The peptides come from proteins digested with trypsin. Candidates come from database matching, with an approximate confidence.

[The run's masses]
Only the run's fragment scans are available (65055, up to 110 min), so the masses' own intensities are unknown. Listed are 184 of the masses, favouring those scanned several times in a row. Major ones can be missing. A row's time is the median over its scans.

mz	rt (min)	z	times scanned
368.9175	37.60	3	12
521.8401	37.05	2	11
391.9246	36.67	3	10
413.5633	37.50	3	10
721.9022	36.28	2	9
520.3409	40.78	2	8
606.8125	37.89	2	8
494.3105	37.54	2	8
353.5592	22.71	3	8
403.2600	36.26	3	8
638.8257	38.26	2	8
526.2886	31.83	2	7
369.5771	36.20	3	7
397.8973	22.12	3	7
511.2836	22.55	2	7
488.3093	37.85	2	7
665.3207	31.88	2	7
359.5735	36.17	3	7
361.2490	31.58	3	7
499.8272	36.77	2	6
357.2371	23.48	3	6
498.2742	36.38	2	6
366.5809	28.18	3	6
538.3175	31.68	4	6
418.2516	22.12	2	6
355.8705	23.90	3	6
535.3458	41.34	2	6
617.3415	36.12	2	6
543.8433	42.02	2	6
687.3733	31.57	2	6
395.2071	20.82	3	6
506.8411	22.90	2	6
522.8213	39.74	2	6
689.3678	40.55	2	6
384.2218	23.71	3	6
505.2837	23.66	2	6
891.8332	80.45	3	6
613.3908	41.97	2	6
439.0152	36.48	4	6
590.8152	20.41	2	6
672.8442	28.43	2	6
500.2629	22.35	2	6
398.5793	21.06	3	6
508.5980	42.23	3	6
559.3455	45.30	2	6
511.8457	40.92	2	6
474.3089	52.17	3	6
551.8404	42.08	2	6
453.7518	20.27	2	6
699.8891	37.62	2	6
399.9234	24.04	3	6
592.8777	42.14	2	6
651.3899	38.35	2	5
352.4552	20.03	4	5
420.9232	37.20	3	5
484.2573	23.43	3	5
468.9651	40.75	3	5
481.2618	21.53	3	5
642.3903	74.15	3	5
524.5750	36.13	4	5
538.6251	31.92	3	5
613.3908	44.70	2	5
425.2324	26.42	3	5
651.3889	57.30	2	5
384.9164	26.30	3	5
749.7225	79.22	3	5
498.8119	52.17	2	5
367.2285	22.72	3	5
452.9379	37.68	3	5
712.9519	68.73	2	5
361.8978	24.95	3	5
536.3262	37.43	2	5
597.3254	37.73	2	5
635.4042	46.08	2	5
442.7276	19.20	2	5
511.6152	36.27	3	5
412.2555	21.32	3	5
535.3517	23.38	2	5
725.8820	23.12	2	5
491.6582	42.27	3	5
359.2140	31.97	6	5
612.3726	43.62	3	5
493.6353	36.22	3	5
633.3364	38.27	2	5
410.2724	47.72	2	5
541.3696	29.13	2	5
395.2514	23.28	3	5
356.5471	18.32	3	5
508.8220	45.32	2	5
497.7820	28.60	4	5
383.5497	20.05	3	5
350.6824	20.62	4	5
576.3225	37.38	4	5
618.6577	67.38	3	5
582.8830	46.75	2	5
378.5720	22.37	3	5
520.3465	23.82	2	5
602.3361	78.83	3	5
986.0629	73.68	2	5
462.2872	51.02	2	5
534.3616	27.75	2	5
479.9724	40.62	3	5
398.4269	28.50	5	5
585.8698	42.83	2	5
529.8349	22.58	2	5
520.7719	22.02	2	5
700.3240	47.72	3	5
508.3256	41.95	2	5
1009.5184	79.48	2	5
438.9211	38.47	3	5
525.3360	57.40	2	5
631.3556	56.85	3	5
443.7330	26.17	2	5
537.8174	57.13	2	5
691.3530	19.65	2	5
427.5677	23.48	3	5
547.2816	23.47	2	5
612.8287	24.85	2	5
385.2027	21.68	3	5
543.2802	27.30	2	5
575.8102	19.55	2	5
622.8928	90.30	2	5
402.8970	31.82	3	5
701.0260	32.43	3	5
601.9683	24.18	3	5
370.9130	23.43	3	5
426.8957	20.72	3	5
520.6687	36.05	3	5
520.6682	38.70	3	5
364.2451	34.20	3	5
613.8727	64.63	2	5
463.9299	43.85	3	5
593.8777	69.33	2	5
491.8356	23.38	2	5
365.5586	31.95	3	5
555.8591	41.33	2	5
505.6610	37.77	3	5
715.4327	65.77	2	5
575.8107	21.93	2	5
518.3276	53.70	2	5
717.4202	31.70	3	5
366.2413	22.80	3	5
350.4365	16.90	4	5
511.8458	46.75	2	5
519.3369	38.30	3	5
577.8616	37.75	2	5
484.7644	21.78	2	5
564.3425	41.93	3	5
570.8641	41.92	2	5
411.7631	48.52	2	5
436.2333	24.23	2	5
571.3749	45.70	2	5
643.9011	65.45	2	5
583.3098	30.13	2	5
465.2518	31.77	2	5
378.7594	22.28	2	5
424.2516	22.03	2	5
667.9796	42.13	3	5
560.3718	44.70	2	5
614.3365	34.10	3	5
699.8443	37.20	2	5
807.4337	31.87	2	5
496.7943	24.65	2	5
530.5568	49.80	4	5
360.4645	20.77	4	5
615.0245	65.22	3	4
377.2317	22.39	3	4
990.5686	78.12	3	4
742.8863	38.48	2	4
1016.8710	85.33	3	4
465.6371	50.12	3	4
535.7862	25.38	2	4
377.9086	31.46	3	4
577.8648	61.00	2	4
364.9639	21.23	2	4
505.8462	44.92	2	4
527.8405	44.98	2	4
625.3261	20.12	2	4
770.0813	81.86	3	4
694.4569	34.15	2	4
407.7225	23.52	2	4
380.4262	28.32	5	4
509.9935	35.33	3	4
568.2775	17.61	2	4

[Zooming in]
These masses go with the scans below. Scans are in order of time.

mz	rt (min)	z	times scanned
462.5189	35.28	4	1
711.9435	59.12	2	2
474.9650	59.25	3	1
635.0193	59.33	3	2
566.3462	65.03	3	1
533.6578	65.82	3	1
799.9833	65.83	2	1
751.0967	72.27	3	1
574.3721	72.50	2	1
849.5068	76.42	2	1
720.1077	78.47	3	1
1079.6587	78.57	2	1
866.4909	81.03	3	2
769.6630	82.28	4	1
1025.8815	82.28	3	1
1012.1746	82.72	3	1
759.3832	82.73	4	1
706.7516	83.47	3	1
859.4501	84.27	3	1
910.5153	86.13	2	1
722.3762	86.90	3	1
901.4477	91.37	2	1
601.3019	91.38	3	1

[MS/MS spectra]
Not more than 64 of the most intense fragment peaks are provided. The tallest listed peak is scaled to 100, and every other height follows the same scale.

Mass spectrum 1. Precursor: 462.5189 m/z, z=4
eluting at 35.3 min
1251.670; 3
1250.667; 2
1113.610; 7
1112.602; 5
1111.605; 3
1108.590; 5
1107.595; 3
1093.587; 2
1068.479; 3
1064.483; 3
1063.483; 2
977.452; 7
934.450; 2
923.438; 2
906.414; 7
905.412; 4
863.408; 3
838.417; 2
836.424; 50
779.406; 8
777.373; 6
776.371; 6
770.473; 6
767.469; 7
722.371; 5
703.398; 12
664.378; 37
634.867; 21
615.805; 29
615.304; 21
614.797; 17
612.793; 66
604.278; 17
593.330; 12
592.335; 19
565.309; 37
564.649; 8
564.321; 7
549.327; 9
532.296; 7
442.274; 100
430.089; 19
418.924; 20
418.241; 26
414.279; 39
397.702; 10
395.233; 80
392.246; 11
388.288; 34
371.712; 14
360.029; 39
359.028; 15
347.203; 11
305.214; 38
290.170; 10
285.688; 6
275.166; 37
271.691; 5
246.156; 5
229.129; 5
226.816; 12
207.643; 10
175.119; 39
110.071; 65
Sequence: [+304.2071]-HHK[+304.2071]GDVFATAR
Certainty: very strong, 99%
Peak identities: 110.071 [immonium H] | 175.119 [y(1)+] | 229.129 [y(2)-NH3+] | 246.156 [y(2)+] | 290.170 [b(2)++] | 305.214 [tag ion] | 347.203 [y(3)+] | 395.233 [b(5)+++] | 414.279 [a(1)+] | 418.241 [y(4)+] | 442.274 [b(1)+] | 565.309 [y(5)+] | 634.867 [y(9)++] | 664.378 [y(6)+] | 703.398 [y(10)++] | 779.406 [y(7)+] | 836.424 [y(8)+]

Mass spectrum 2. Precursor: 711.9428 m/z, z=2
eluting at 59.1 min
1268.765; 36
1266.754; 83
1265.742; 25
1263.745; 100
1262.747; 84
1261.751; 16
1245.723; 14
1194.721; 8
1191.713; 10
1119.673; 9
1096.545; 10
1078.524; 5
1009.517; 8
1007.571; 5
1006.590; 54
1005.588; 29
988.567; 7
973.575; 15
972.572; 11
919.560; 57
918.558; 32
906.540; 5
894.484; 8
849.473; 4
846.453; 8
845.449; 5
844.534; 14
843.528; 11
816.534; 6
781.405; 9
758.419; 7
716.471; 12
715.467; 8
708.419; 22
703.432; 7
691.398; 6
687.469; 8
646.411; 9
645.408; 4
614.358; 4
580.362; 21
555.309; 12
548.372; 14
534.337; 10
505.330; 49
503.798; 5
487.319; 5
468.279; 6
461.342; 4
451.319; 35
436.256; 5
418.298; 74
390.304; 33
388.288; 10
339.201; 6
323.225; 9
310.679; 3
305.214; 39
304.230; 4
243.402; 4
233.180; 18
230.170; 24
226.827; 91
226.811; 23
Sequence: [+304.2071]-ISPLQEK[+304.2071]
Certainty: very strong, 98%
Peak identities: 305.214 [tag ion] | 339.201 [int. PLQ] | 390.304 [a(1)+] | 418.298 [b(1)+] | 451.319 [y(1)+] | 487.319 [b(2)-H2O+] | 505.330 [b(2)+] | 580.362 [y(2)+] | 687.469 [a(4)+] | 691.398 [y(3)-NH3+] | 703.432 [precursor-NH3++] | 708.419 [y(3)+] | 715.467 [b(4)+] | 843.528 [b(5)+] | 918.558 [y(5)+] | 972.572 [b(6)+] | 988.567 [y(6)-NH3+] | 1005.588 [y(6)+]

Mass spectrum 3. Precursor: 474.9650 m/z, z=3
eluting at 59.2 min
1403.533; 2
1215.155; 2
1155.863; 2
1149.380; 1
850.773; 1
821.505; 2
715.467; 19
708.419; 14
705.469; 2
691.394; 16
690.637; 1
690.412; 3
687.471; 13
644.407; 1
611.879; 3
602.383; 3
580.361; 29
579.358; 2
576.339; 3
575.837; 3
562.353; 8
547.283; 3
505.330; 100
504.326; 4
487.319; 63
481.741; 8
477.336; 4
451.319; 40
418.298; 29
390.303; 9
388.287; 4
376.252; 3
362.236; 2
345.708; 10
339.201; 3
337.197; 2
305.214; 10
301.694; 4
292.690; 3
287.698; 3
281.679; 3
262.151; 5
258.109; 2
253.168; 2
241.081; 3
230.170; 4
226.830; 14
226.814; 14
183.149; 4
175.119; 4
The same neutral mass as scan 2, in a different charge state and at about the same time. Shared peaks include that scan's b(1)+, b(2)+, b(4)+, y(1)+, y(2)+ and y(3)+.
Sequence: [+304.2071]-ISPLQEK[+304.2071]
Certainty: very strong, 99%
Peak identities: 258.109 [int. QE] | 281.679 [y(2)-H2O++] | 305.214 [tag ion] | 339.201 [int. PLQ] | 345.708 [y(3)-H2O++] | 390.303 [a(1)+] | 418.298 [b(1)+] | 451.319 [y(1)+] | 477.336 [a(2)+] | 487.319 [b(2)-H2O+] | 505.330 [b(2)+] | 562.353 [y(2)-H2O+] | 580.361 [y(2)+] | 602.383 [b(3)+] | 687.471 [a(4)+] | 690.412 [y(3)-H2O+] | 691.394 [y(3)-NH3+] | 708.419 [y(3)+] | 715.467 [b(4)+] | 821.505 [y(4)+]

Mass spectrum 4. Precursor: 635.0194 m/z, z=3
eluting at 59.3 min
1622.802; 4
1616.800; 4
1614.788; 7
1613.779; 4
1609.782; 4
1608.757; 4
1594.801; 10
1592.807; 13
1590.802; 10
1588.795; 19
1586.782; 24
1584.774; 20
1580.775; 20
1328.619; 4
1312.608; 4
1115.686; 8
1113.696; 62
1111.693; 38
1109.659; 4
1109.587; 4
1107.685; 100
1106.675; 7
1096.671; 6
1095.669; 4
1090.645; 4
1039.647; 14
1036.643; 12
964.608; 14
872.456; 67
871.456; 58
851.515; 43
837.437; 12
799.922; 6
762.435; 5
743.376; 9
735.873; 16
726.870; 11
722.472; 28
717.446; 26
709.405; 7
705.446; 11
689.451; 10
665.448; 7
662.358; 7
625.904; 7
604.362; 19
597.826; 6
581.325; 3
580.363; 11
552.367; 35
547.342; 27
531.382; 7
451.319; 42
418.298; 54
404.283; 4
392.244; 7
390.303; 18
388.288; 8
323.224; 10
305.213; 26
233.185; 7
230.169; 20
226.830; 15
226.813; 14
Sequence: [+304.2071]-ILSSMSRDEEK[+304.2071]
Certainty: very strong, 99%
Peak identities: 305.213 [tag ion] | 390.303 [a(1)+] | 418.298 [b(1)+] | 451.319 [y(1)+] | 531.382 [b(2)+] | 580.363 [y(2)+] | 597.826 [b(8)++] | 705.446 [b(4)+] | 709.405 [y(3)+] | 726.870 [b(10)++] | 743.376 [y(10)++]

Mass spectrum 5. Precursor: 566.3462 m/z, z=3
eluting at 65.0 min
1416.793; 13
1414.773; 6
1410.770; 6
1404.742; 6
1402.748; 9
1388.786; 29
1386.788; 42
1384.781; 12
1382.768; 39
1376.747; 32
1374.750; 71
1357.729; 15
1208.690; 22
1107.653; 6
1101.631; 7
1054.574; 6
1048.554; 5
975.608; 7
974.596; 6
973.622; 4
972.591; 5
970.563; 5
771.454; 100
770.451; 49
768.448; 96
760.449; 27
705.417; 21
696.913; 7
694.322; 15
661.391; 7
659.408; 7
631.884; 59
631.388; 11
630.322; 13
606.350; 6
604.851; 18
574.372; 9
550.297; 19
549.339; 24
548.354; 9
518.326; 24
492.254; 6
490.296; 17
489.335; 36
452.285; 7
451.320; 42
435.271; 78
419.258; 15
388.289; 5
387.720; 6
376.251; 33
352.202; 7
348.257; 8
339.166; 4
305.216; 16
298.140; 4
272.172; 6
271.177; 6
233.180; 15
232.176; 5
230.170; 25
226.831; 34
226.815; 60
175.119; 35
Sequence: [+304.2071]-ALPK[+304.2071]EDFLR
Certainty: very strong, 99%
Peak identities: 175.119 [y(1)+] | 271.177 [y(2)-NH3+] | 305.216 [tag ion] | 348.257 [a(1)+] | 376.251 [b(1)+] | 435.271 [y(3)+] | 489.335 [b(2)+] | 550.297 [y(4)+] | 574.372 [b(5)++] | 604.851 [y(7)++] | 631.884 [b(6)++] | 659.408 [int. PK[+304.2071]E] | 661.391 [y(8)++] | 705.417 [b(7)++] | 1208.690 [y(7)+]

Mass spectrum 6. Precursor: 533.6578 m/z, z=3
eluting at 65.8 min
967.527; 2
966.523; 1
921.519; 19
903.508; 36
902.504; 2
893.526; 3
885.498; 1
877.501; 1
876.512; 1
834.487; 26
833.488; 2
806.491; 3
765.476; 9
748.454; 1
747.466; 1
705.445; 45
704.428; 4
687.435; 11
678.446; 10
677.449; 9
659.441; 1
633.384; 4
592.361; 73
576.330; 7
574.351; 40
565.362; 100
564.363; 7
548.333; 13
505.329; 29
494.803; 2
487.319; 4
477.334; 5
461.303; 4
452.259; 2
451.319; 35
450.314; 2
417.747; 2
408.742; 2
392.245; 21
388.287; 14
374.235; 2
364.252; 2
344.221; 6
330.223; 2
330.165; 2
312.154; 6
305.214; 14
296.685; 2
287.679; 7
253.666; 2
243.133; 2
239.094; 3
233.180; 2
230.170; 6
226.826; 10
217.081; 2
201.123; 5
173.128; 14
Sequence: [+304.2071]-SISLESINK[+304.2071]
Certainty: very strong, 99%
Peak identities: 173.128 [int. IS-CO] | 201.123 [int. IS] | 217.081 [int. ES] | 243.133 [int. LE] | 305.214 [tag ion] | 312.154 [int. SLE-H2O] | 330.165 [int. SLE] | 364.252 [a(1)+] | 374.235 [y(4)-H2O++] | 392.245 [b(1)+] | 451.319 [y(1)+] | 477.334 [a(2)+] | 487.319 [b(2)-H2O+] | 505.329 [b(2)+] | 548.333 [y(2)-NH3+] | 564.363 [a(3)+] | 565.362 [y(2)+] | 574.351 [b(3)-H2O+] | 592.361 [b(3)+] | 677.449 [a(4)+] | 678.446 [y(3)+] | 687.435 [b(4)-H2O+] | 705.445 [b(4)+] | 747.466 [y(4)-H2O+] | 748.454 [y(4)-NH3+] | 765.476 [y(4)+] | 806.491 [a(5)+] | 834.487 [b(5)+] | 876.512 [y(5)-H2O+] | 877.501 [y(5)-NH3+] | 893.526 [a(6)+] | 903.508 [b(6)-H2O+] | 921.519 [b(6)+]

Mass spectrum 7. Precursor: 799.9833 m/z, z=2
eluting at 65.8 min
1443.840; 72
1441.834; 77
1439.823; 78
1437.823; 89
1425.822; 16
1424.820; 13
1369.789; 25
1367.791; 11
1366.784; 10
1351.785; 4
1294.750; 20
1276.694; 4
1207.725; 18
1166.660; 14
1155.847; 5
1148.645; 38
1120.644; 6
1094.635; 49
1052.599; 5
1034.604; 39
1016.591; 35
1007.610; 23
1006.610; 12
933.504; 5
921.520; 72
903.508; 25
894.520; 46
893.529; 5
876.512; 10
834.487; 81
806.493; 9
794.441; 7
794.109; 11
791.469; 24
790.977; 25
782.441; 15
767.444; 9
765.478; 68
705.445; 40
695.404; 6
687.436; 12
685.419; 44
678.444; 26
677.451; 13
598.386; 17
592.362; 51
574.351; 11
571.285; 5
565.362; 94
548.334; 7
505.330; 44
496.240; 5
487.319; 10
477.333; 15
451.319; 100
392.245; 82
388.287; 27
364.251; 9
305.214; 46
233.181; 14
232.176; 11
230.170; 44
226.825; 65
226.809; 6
Same neutral mass as scan 6, at another charge and at about the same time. Recurring here: that scan's b(3)+, b(4)+, b(5)+, b(6)+, y(1)+, y(2)+, y(3)+ and y(4)+.
Sequence: [+304.2071]-SISLESINK[+304.2071]
Certainty: very strong, 99%
Peak identities: 305.214 [tag ion] | 364.251 [a(1)+] | 392.245 [b(1)+] | 451.319 [y(1)+] | 477.333 [a(2)+] | 487.319 [b(2)-H2O+] | 505.330 [b(2)+] | 548.334 [y(2)-NH3+] | 565.362 [y(2)+] | 574.351 [b(3)-H2O+] | 592.362 [b(3)+] | 677.451 [a(4)+] | 678.444 [y(3)+] | 687.436 [b(4)-H2O+] | 705.445 [b(4)+] | 765.478 [y(4)+] | 790.977 [precursor-H2O++] | 791.469 [precursor-NH3++] | 806.493 [a(5)+] | 834.487 [b(5)+] | 876.512 [y(5)-H2O+] | 893.529 [a(6)+] | 894.520 [y(5)+] | 903.508 [b(6)-H2O+] | 921.520 [b(6)+] | 1006.610 [a(7)+] | 1007.610 [y(6)+] | 1016.591 [b(7)-H2O+] | 1034.604 [b(7)+] | 1094.635 [y(7)+] | 1120.644 [a(8)+] | 1148.645 [b(8)+] | 1207.725 [y(8)+]

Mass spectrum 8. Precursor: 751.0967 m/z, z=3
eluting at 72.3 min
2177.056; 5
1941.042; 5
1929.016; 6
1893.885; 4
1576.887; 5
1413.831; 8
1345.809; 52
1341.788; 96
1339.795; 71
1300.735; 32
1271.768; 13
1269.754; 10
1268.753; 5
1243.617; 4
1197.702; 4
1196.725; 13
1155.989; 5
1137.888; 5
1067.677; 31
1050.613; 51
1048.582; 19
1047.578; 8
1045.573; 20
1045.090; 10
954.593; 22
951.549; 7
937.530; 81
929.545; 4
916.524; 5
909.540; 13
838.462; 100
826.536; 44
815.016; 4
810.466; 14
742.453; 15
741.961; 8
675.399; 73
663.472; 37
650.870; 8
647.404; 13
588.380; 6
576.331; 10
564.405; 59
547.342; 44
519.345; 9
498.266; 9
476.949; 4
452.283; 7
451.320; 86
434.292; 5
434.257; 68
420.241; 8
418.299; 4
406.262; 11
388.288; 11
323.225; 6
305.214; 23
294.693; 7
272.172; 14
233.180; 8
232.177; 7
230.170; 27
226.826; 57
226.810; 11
Sequence: [+304.2071]-DGVVYLPC[+57.0215]IK[+304.2071]PEPR
Certainty: very strong, 99%
Peak identities: 272.172 [y(2)+] | 305.214 [tag ion] | 420.241 [b(1)+] | 498.266 [y(4)+] | 576.331 [b(3)+] | 647.404 [a(4)+] | 650.870 [y(8)++] | 675.399 [b(4)+] | 810.466 [a(5)+] | 838.462 [b(5)+] | 916.524 [y(13)++] | 951.549 [b(6)+] | 1300.735 [y(8)+] | 1413.831 [y(9)+] | 1576.887 [y(10)+]
Looks chimeric with: [+304.2071]-ELQYVLK[+304.2071], charge 2, m/z 750.97; its peaks: 451.320 [y(1)+] | 547.342 [b(2)+] | 564.405 [y(2)+] | 663.472 [y(3)+] | 826.536 [y(4)+] | 937.530 [b(5)+] | 954.593 [y(5)+] | 1050.613 [b(6)+] | 1067.677 [y(6)+]

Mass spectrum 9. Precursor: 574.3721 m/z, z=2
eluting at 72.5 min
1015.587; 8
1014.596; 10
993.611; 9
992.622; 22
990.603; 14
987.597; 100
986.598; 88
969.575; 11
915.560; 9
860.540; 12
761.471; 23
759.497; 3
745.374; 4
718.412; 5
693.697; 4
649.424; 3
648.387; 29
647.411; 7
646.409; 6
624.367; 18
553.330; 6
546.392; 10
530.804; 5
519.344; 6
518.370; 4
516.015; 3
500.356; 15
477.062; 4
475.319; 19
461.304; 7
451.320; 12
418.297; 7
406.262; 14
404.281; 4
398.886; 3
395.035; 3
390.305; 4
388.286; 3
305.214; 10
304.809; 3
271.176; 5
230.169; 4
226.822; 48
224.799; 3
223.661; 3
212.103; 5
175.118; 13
Sequence: [+304.2071]-TLEIVLR
Certainty: strong, 85%
Peak identities: 175.118 [y(1)+] | 271.176 [y(2)-NH3+] | 305.214 [tag ion] | 406.262 [b(1)+] | 500.356 [y(4)+] | 519.344 [b(2)+] | 648.387 [b(3)+] | 761.471 [b(4)+] | 860.540 [b(5)+]

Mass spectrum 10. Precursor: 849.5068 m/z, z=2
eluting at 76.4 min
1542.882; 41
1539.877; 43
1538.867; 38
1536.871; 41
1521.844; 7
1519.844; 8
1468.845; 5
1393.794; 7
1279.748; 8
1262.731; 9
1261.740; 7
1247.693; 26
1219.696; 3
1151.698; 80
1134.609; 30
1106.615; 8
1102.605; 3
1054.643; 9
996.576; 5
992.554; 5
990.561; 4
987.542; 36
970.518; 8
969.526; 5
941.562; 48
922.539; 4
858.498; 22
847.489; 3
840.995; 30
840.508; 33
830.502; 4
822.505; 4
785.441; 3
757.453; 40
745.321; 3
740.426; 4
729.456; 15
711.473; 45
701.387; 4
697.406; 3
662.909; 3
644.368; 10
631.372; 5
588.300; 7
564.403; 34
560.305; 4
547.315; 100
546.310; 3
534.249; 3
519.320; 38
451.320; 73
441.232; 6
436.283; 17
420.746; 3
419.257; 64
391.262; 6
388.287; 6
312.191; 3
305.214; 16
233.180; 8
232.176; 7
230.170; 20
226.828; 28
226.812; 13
Sequence: [+304.2071]-NQPITEFLK[+304.2071]
Certainty: very strong, 99%
Peak identities: 305.214 [tag ion] | 312.191 [int. PIT] | 391.262 [a(1)+] | 419.257 [b(1)+] | 441.232 [int. PITE] | 451.320 [y(1)+] | 519.320 [a(2)+] | 547.315 [b(2)+] | 564.403 [y(2)+] | 588.300 [int. PITEF] | 631.372 [y(8)-H2O++] | 644.368 [b(3)+] | 701.387 [int. PITEFL] | 711.473 [y(3)+] | 729.456 [a(4)+] | 740.426 [b(4)-NH3+] | 757.453 [b(4)+] | 822.505 [y(4)-H2O+] | 830.502 [a(5)+] | 840.508 [y(4)+] | 840.995 [precursor-NH3++] | 858.498 [b(5)+] | 941.562 [y(5)+] | 969.526 [b(6)-H2O+] | 970.518 [b(6)-NH3+] | 987.542 [b(6)+] | 1054.643 [y(6)+] | 1106.615 [a(7)+] | 1134.609 [b(7)+] | 1151.698 [y(7)+] | 1219.696 [a(8)+] | 1247.693 [b(8)+] | 1261.740 [y(8)-H2O+] | 1262.731 [y(8)-NH3+] | 1279.748 [y(8)+]

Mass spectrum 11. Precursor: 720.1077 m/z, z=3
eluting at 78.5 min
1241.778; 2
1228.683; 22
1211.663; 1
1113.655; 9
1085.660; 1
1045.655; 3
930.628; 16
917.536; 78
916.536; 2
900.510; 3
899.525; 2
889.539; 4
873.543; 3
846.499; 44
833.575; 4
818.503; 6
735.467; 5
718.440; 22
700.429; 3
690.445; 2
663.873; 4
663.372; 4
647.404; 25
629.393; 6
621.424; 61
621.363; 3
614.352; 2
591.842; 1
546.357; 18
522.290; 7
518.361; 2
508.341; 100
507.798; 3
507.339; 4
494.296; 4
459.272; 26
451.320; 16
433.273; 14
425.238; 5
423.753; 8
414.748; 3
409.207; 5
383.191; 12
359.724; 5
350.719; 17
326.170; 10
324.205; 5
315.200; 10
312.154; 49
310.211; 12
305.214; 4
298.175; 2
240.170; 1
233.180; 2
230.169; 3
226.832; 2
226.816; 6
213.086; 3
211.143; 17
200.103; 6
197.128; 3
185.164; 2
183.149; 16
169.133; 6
Sequence: [+304.2071]-QLTAQAPVDPIVLGK[+304.2071]
Certainty: very strong, 99%
Peak identities: 169.133 [int. PV-CO] | 183.149 [int. PI-CO] | 197.128 [int. PV] | 200.103 [int. AQ] | 211.143 [int. PI] | 213.086 [int. DP] | 305.214 [tag ion] | 310.211 [int. PIV] | 312.154 [int. PVD] | 326.170 [int. DPI] | 383.191 [int. APVD] | 409.207 [int. PVDP] | 425.238 [int. VDPI] | 433.273 [b(1)+] | 451.320 [y(1)+] | 508.341 [y(2)+] | 518.361 [a(2)+] | 522.290 [int. PVDPI] | 546.357 [b(2)+] | 621.363 [int. PVDPIV] | 621.424 [y(3)+] | 629.393 [b(3)-H2O+] | 647.404 [b(3)+] | 690.445 [a(4)+] | 700.429 [b(4)-H2O+] | 718.440 [b(4)+] | 818.503 [a(5)+] | 833.575 [y(5)+] | 846.499 [b(5)+] | 889.539 [a(6)+] | 899.525 [b(6)-H2O+] | 900.510 [b(6)-NH3+] | 917.536 [b(6)+] | 930.628 [y(6)+] | 1045.655 [y(7)+] | 1085.660 [a(8)+] | 1113.655 [b(8)+] | 1211.663 [b(9)-NH3+] | 1228.683 [b(9)+] | 1241.778 [y(9)+]

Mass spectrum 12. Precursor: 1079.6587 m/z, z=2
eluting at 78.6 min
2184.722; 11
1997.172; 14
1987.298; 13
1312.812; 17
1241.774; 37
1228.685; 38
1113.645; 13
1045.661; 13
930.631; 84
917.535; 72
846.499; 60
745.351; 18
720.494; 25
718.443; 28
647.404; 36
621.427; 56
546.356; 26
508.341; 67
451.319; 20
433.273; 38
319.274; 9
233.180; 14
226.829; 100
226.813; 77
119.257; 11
The same neutral mass as scan 11, at another charge and at about the same time. The peaks in common include scan 11's b(8)+, b(9)+, y(1)+, y(2)+, y(3)+, y(6)+, y(7)+ and y(9)+.
Sequence: [+304.2071]-QLTAQAPVDPIVLGK[+304.2071]
Certainty: very strong, 99%
Peak identities: 433.273 [b(1)+] | 451.319 [y(1)+] | 508.341 [y(2)+] | 546.356 [b(2)+] | 621.427 [y(3)+] | 647.404 [b(3)+] | 718.443 [b(4)+] | 720.494 [y(4)+] | 846.499 [b(5)+] | 917.535 [b(6)+] | 930.631 [y(6)+] | 1045.661 [y(7)+] | 1113.645 [b(8)+] | 1228.685 [b(9)+] | 1241.774 [y(9)+] | 1312.812 [y(10)+]

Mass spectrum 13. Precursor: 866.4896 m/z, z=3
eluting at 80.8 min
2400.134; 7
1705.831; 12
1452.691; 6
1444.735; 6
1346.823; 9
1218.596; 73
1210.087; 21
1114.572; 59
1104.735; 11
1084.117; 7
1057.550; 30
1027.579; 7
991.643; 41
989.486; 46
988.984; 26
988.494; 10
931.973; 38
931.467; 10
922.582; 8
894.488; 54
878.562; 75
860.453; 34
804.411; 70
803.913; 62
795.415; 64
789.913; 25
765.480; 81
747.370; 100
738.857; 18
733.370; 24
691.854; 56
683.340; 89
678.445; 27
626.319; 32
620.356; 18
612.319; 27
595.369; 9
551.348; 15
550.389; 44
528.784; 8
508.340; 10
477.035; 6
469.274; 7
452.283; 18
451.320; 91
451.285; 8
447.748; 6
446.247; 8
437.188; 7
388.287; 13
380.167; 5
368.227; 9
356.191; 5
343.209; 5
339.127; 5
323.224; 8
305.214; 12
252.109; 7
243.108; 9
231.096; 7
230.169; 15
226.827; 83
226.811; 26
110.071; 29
Sequence: [+304.2071]-FVEDVYGHNQLILSQVK[+304.2071]
Certainty: very strong, 99%
Peak identities: 110.071 [immonium H] | 243.108 [int. NQ] | 252.109 [int. HN] | 305.214 [tag ion] | 356.191 [int. NQL] | 380.167 [int. HNQ] | 437.188 [int. GHNQ] | 451.320 [y(1)+] | 452.283 [b(1)+] | 469.274 [int. NQLI] | 550.389 [y(2)+] | 551.348 [b(2)+] | 626.319 [b(8)++] | 678.445 [y(3)+] | 683.340 [b(9)++] | 738.857 [b(10)-NH3++] | 747.370 [b(10)++] | 765.480 [y(4)+] | 795.415 [b(4)+] | 803.913 [b(11)++] | 804.411 [b(11)++ iso1] | 860.453 [b(12)++] | 878.562 [y(5)+] | 894.488 [b(5)+] | 991.643 [y(6)+] | 1057.550 [b(6)+] | 1104.735 [y(7)+] | 1114.572 [b(7)+] | 1346.823 [y(9)+]

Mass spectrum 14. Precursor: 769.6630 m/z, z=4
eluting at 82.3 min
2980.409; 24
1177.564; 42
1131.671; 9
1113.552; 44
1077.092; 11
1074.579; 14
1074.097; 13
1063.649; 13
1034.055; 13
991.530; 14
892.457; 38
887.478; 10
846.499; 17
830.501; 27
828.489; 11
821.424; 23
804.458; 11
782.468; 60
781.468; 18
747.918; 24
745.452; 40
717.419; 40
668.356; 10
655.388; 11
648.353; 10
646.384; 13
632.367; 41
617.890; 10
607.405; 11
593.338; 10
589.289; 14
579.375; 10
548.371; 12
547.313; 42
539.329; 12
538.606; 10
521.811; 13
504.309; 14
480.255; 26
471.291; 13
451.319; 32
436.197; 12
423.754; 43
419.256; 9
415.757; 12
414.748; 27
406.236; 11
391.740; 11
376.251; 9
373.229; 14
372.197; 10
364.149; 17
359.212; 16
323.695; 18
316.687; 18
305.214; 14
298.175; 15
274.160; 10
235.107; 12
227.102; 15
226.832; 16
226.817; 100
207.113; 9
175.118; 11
Sequence: [+304.2071]-NQVALVSQNVHLFNDTVANNIAYAR
Certainty: very strong, 99%
Peak identities: 175.118 [y(1)+] | 305.214 [tag ion] | 419.256 [b(1)+] | 480.255 [y(4)+] | 547.313 [b(2)+] | 593.338 [y(5)+] | 646.384 [b(3)+] | 717.419 [b(4)+] | 747.918 [b(11)++] | 804.458 [b(12)++] | 821.424 [y(7)+] | 830.501 [b(5)+] | 892.457 [y(8)+] | 991.530 [y(9)+] | 1034.055 [b(16)-H2O++]
Looks chimeric with: [+304.2071]-AQQLTLTAPEMTALVGGM[+15.9949]R, charge 3, m/z 770.08; its peaks: 436.197 [y(4)+] | 504.309 [b(2)+] | 632.367 [b(3)+] | 745.452 [b(4)+] | 846.499 [b(5)+] | 1131.671 [b(8)+] | 1177.564 [y(11)+]

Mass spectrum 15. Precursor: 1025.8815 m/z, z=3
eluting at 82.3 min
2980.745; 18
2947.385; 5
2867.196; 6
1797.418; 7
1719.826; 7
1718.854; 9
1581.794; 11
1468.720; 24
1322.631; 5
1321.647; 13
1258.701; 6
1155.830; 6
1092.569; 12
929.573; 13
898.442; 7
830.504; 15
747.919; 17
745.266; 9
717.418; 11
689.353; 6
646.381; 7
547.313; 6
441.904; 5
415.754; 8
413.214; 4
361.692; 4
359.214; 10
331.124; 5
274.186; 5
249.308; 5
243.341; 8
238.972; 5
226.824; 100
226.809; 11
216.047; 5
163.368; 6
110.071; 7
The same neutral mass as scan 14, at another charge and at about the same time. The peaks in common include that scan's b(2)+, b(3)+, b(4)+, b(5)+ and b(11)++.
Sequence: [+304.2071]-NQVALVSQNVHLFNDTVANNIAYAR
Certainty: strong, 90%
Peak identities: 110.071 [immonium H] | 331.124 [int. NDT] | 413.214 [int. ANNI] | 547.313 [b(2)+] | 646.381 [b(3)+] | 717.418 [b(4)+] | 747.919 [b(11)++] | 830.504 [b(5)+] | 929.573 [b(6)+] | 1092.569 [y(10)+] | 1258.701 [b(9)+] | 1321.647 [y(12)+] | 1468.720 [y(13)+] | 1581.794 [y(14)+] | 1718.854 [y(15)+]

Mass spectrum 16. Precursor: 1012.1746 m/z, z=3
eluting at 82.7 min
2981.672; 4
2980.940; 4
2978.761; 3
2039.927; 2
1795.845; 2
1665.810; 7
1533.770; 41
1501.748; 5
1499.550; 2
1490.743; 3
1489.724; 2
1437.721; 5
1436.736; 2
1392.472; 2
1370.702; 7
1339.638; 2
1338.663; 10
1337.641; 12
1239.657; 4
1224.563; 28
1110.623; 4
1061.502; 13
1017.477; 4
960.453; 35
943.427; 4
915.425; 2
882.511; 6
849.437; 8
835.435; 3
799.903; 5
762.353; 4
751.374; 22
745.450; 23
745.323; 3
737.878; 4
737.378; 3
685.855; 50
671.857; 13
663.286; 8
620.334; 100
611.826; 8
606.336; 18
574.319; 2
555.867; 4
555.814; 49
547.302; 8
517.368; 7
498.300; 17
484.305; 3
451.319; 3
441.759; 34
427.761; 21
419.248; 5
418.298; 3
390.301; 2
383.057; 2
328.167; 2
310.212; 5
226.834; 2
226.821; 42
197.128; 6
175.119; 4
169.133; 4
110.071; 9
Sequence: [+304.2071]-LVNNHLDEMMPVIYTPTVGAAC[+57.0215]ER
Certainty: very strong, 99%
Peak identities: 110.071 [immonium H] | 169.133 [int. PV-CO] | 175.119 [y(1)+] | 197.128 [int. PV] | 310.212 [int. PVI] | 328.167 [int. MPV] | 390.301 [a(1)+] | 418.298 [b(1)+] | 441.759 [b(5)++] | 498.300 [b(6)++] | 517.368 [b(2)+] | 547.302 [b(7)-NH3++] | 555.814 [b(7)++] | 574.319 [int. PVIYT] | 611.826 [b(8)-NH3++] | 620.334 [b(8)++] | 663.286 [y(6)+] | 685.855 [b(9)++] | 745.323 [y(7)-NH3+] | 745.450 [b(4)+] | 751.374 [b(10)++] | 762.353 [y(7)+] | 799.903 [b(11)++] | 849.437 [b(12)++] | 882.511 [b(5)+] | 943.427 [y(9)-NH3+] | 960.453 [y(9)+] | 1061.502 [y(10)+] | 1110.623 [b(7)+] | 1224.563 [y(11)+] | 1239.657 [b(8)+] | 1337.641 [y(12)+] | 1370.702 [b(9)+] | 1501.748 [b(10)+] | 1533.770 [y(14)+] | 1795.845 [y(16)+] | 2039.927 [y(18)+]

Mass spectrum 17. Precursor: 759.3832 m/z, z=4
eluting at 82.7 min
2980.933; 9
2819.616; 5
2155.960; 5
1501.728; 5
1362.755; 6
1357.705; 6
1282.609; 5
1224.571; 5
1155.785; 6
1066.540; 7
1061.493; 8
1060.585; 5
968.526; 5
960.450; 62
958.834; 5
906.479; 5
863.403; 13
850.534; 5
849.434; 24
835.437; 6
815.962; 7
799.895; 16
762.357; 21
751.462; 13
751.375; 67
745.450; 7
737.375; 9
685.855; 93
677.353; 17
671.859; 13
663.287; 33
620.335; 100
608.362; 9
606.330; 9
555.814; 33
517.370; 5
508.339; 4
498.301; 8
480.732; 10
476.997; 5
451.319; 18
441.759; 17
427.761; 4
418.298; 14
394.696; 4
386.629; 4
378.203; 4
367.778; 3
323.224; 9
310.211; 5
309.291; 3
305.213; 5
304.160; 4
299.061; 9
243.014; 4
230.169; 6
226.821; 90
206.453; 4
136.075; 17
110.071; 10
The same neutral mass as scan 16, at another charge and at about the same time. Recurring here: that scan's b(10)++, b(11)++, b(12)++, y(6)+, y(7)+, y(9)+, y(10)+ and y(11)+.
Sequence: [+304.2071]-LVNNHLDEMMPVIYTPTVGAAC[+57.0215]ER
Certainty: very strong, 99%
Peak identities: 110.071 [immonium H] | 136.075 [immonium Y] | 304.160 [y(2)+] | 305.213 [tag ion] | 310.211 [int. PVI] | 378.203 [int. IYT] | 418.298 [b(1)+] | 441.759 [b(5)++] | 480.732 [y(9)++] | 498.301 [b(6)++] | 517.370 [b(2)+] | 555.814 [b(7)++] | 620.335 [b(8)++] | 663.287 [y(6)+] | 685.855 [b(9)++] | 745.450 [b(4)+] | 751.375 [b(10)++] | 762.357 [y(7)+] | 799.895 [b(11)++] | 849.434 [b(12)++] | 863.403 [y(8)+] | 960.450 [y(9)+] | 1061.493 [y(10)+] | 1224.571 [y(11)+] | 1501.728 [b(10)+]

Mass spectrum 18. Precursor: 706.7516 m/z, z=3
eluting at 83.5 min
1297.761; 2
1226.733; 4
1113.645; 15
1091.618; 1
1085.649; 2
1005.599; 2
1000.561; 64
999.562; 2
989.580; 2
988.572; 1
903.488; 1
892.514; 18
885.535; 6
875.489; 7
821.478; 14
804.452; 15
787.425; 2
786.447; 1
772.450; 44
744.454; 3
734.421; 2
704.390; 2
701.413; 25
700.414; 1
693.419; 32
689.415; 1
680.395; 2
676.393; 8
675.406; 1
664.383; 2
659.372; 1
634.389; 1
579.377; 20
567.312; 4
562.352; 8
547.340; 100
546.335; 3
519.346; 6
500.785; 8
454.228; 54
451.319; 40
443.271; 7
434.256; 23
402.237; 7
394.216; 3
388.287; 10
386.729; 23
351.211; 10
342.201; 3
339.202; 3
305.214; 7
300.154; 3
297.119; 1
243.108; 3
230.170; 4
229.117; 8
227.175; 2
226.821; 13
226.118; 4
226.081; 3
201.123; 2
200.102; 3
Sequence: [+304.2071]-EIPGALDLLAQNQK[+304.2071]
Certainty: very strong, 99%
Peak identities: 200.102 [int. AQ] | 201.123 [int. LD-CO] | 226.118 [int. PGA] | 227.175 [int. LL] | 229.117 [int. LD] | 243.108 [int. QN] | 300.154 [int. ALD] | 305.214 [tag ion] | 339.202 [int. IPGA] | 342.201 [int. LDL] | 434.256 [b(1)+] | 451.319 [y(1)+] | 454.228 [int. PGALD] | 519.346 [a(2)+] | 547.340 [b(2)+] | 562.352 [y(2)-NH3+] | 567.312 [int. PGALDL] | 579.377 [y(2)+] | 675.406 [y(3)-H2O+] | 676.393 [y(3)-NH3+] | 693.419 [y(3)+] | 700.414 [y(10)-H2O++] | 701.413 [b(4)+] | 744.454 [a(5)+] | 772.450 [b(5)+] | 804.452 [y(4)-NH3+] | 821.478 [y(4)+] | 875.489 [y(5)-NH3+] | 885.535 [b(6)+] | 892.514 [y(5)+] | 988.572 [y(6)-NH3+] | 989.580 [y(6)-NH3+ iso1] | 1000.561 [b(7)+] | 1005.599 [y(6)+] | 1085.649 [a(8)+] | 1113.645 [b(8)+] | 1226.733 [b(9)+] | 1297.761 [b(10)+]

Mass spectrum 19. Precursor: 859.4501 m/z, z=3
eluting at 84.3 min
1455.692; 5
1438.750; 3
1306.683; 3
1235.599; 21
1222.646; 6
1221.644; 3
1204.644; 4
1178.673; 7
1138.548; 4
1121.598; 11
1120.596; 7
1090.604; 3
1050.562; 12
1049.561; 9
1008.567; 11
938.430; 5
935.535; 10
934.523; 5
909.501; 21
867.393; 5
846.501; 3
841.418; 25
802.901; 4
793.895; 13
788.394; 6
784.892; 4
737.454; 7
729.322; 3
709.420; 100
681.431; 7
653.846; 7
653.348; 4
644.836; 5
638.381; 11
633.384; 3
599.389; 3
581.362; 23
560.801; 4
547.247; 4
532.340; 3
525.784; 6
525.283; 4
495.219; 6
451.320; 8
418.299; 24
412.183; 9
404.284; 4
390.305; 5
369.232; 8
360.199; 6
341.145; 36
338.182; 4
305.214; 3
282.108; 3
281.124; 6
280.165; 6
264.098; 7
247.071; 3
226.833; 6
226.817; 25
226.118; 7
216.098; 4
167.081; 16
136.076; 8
Sequence: [+304.2071]-VYAVGDVIGYPSLASAAYDQGR
Certainty: very strong, 99%
Peak identities: 136.076 [immonium Y] | 305.214 [tag ion] | 360.199 [y(3)+] | 404.284 [b(1)+] | 638.381 [b(3)+] | 737.454 [b(4)+] | 784.892 [y(15)++] | 867.393 [y(8)+] | 909.501 [b(6)+] | 938.430 [y(9)+] | 1008.567 [b(7)+] | 1138.548 [y(11)+] | 1178.673 [b(9)+] | 1235.599 [y(12)+] | 1455.692 [y(14)+]

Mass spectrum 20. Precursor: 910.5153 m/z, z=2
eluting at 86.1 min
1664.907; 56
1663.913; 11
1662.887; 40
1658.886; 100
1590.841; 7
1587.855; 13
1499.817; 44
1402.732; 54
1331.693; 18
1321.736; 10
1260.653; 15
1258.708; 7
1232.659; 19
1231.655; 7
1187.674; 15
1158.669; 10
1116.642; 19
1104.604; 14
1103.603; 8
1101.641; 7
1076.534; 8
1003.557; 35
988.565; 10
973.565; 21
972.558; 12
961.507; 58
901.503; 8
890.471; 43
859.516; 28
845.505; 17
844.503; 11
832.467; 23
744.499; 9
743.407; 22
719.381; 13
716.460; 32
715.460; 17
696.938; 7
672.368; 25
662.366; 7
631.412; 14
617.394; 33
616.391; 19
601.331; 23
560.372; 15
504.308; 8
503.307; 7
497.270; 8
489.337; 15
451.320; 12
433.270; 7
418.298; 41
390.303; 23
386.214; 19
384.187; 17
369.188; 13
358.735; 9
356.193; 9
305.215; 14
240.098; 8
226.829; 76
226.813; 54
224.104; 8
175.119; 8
Sequence: [+304.2071]-IAAALDELGYIPNR
Certainty: very strong, 99%
Peak identities: 175.119 [y(1)+] | 305.215 [tag ion] | 369.188 [y(3)-NH3+] | 386.214 [y(3)+] | 390.303 [a(1)+] | 418.298 [b(1)+] | 489.337 [b(2)+] | 560.372 [b(3)+] | 631.412 [b(4)+] | 662.366 [y(5)+] | 719.381 [y(6)+] | 744.499 [b(5)+] | 832.467 [y(7)+] | 859.516 [b(6)+] | 901.503 [precursor-H2O++] | 961.507 [y(8)+] | 988.565 [b(7)+] | 1076.534 [y(9)+] | 1101.641 [b(8)+] | 1158.669 [b(9)+] | 1260.653 [y(11)+] | 1321.736 [b(10)+] | 1331.693 [y(12)+] | 1402.732 [y(13)+]
Looks chimeric with: [+304.2071]-QALVEQMQPGSAALIFAAPEVTR, charge 3, m/z 911.16; its peaks: 504.308 [b(2)+] | 601.331 [y(5)+] | 617.394 [b(3)+] | 672.368 [y(6)+] | 716.460 [b(4)+] | 743.407 [y(7)+] | 845.505 [b(5)+] | 890.471 [y(8)+] | 973.565 [b(6)+] | 1003.557 [y(9)+] | 1104.604 [b(7)+] | 1116.642 [y(10)+] | 1187.674 [y(11)+] | 1232.659 [b(8)+] | 1258.708 [y(12)+] | 1499.817 [y(15)+]

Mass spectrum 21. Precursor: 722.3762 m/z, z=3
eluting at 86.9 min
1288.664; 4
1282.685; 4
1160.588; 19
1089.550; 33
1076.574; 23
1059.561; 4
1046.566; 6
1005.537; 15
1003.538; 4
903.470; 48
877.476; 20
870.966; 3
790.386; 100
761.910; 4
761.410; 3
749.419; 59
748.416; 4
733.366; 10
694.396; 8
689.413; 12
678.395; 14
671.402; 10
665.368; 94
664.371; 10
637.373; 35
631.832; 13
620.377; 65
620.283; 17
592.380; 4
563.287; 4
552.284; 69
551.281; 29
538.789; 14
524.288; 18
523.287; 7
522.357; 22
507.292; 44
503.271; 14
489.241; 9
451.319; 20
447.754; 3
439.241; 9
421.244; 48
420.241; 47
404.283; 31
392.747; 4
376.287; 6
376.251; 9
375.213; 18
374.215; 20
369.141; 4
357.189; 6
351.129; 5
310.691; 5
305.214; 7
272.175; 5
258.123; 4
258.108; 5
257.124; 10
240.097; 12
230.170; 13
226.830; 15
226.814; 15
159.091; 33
Sequence: [+304.2071]-AMLEQQAWIGLMDQAR
Certainty: very strong, 99%
Peak identities: 159.091 [immonium W] | 240.097 [int. EQ-H2O] | 257.124 [int. QQ] | 258.108 [int. EQ] | 258.123 [int. AW] | 305.214 [tag ion] | 357.189 [y(3)-NH3+] | 374.215 [y(3)+] | 376.251 [b(1)+] | 489.241 [y(4)+] | 507.292 [b(2)+] | 592.380 [a(3)+] | 620.283 [y(5)+] | 620.377 [b(3)+] | 733.366 [y(6)+] | 749.419 [b(4)+] | 790.386 [y(7)+] | 877.476 [b(5)+] | 903.470 [y(8)+] | 1005.537 [b(6)+] | 1076.574 [b(7)+] | 1089.550 [y(9)+] | 1160.588 [y(10)+]

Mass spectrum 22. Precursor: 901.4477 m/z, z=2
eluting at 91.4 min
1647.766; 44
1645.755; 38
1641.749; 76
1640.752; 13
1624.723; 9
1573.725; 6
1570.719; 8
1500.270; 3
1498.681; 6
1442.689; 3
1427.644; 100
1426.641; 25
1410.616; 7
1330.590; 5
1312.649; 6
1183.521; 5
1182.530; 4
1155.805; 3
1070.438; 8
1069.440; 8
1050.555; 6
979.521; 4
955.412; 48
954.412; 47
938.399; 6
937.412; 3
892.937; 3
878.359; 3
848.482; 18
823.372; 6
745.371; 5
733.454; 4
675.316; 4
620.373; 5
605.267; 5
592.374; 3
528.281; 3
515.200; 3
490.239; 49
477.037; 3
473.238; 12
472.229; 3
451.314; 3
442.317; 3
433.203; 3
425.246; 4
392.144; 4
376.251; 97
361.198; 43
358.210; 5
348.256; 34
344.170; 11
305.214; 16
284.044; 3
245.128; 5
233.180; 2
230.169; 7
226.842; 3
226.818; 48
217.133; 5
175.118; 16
Sequence: [+304.2071]-APFLDMAFDEWR
Certainty: very strong, 99%
Peak identities: 175.118 [y(1)+] | 217.133 [int. PF-CO] | 245.128 [int. PF] | 305.214 [tag ion] | 344.170 [y(2)-NH3+] | 348.256 [a(1)+] | 358.210 [int. PFL] | 361.198 [y(2)+] | 376.251 [b(1)+] | 392.144 [int. FDE] | 472.229 [y(3)-H2O+] | 473.238 [int. PFLD] | 490.239 [y(3)+] | 592.374 [a(3)+] | 605.267 [y(4)+] | 620.373 [b(3)+] | 675.316 [int. PFLDMA] | 733.454 [b(4)+] | 823.372 [y(6)+] | 848.482 [b(5)+] | 892.937 [precursor-NH3++] | 954.412 [y(7)+] | 955.412 [y(7)+ iso1] | 979.521 [b(6)+] | 1050.555 [b(7)+] | 1069.440 [y(8)+] | 1070.438 [y(8)+ iso1] | 1182.530 [y(9)+] | 1312.649 [b(9)+] | 1426.641 [y(11)+]

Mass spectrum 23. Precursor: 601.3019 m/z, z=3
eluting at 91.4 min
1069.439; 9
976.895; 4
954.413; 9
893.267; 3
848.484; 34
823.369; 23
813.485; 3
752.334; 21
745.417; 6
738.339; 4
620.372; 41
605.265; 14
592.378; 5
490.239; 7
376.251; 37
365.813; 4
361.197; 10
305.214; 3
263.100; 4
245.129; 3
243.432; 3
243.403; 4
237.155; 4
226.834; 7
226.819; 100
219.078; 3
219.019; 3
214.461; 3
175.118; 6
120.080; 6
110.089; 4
The same neutral mass as scan 22, at another charge and at about the same time. Recurring here: that scan's b(5)+, y(1)+, y(2)+, y(3)+, y(4)+, y(6)+, y(7)+ and y(8)+.
Sequence: [+304.2071]-APFLDMAFDEWR
Certainty: very strong, 99%
Peak identities: 120.080 [immonium F] | 175.118 [y(1)+] | 245.129 [int. PF] | 263.100 [int. FD] | 305.214 [tag ion] | 361.197 [y(2)+] | 376.251 [b(1)+] | 490.239 [y(3)+] | 592.378 [a(3)+] | 605.265 [y(4)+] | 620.372 [b(3)+] | 752.334 [y(5)+] | 823.369 [y(6)+] | 848.484 [b(5)+] | 954.413 [y(7)+] | 1069.439 [y(8)+]

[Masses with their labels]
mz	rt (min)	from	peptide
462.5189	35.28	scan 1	[+304.2071]-HHK[+304.2071]GDVFATAR
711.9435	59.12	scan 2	[+304.2071]-ISPLQEK[+304.2071]
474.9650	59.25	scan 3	[+304.2071]-ISPLQEK[+304.2071]
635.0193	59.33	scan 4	[+304.2071]-ILSSMSRDEEK[+304.2071]
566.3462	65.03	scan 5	[+304.2071]-ALPK[+304.2071]EDFLR
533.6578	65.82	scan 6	[+304.2071]-SISLESINK[+304.2071]
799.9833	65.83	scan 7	[+304.2071]-SISLESINK[+304.2071]
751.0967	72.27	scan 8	[+304.2071]-DGVVYLPC[+57.0215]IK[+304.2071]PEPR
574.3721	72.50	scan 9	[+304.2071]-TLEIVLR
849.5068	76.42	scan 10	[+304.2071]-NQPITEFLK[+304.2071]
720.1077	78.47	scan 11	[+304.2071]-QLTAQAPVDPIVLGK[+304.2071]
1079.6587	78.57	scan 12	[+304.2071]-QLTAQAPVDPIVLGK[+304.2071]
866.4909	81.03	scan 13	[+304.2071]-FVEDVYGHNQLILSQVK[+304.2071]
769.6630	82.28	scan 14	[+304.2071]-NQVALVSQNVHLFNDTVANNIAYAR
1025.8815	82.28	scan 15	[+304.2071]-NQVALVSQNVHLFNDTVANNIAYAR
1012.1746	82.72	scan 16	[+304.2071]-LVNNHLDEMMPVIYTPTVGAAC[+57.0215]ER
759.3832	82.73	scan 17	[+304.2071]-LVNNHLDEMMPVIYTPTVGAAC[+57.0215]ER
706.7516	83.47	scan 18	[+304.2071]-EIPGALDLLAQNQK[+304.2071]
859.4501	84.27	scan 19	[+304.2071]-VYAVGDVIGYPSLASAAYDQGR
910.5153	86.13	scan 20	[+304.2071]-IAAALDELGYIPNR
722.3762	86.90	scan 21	[+304.2071]-AMLEQQAWIGLMDQAR
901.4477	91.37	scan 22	[+304.2071]-APFLDMAFDEWR
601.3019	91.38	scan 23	[+304.2071]-APFLDMAFDEWR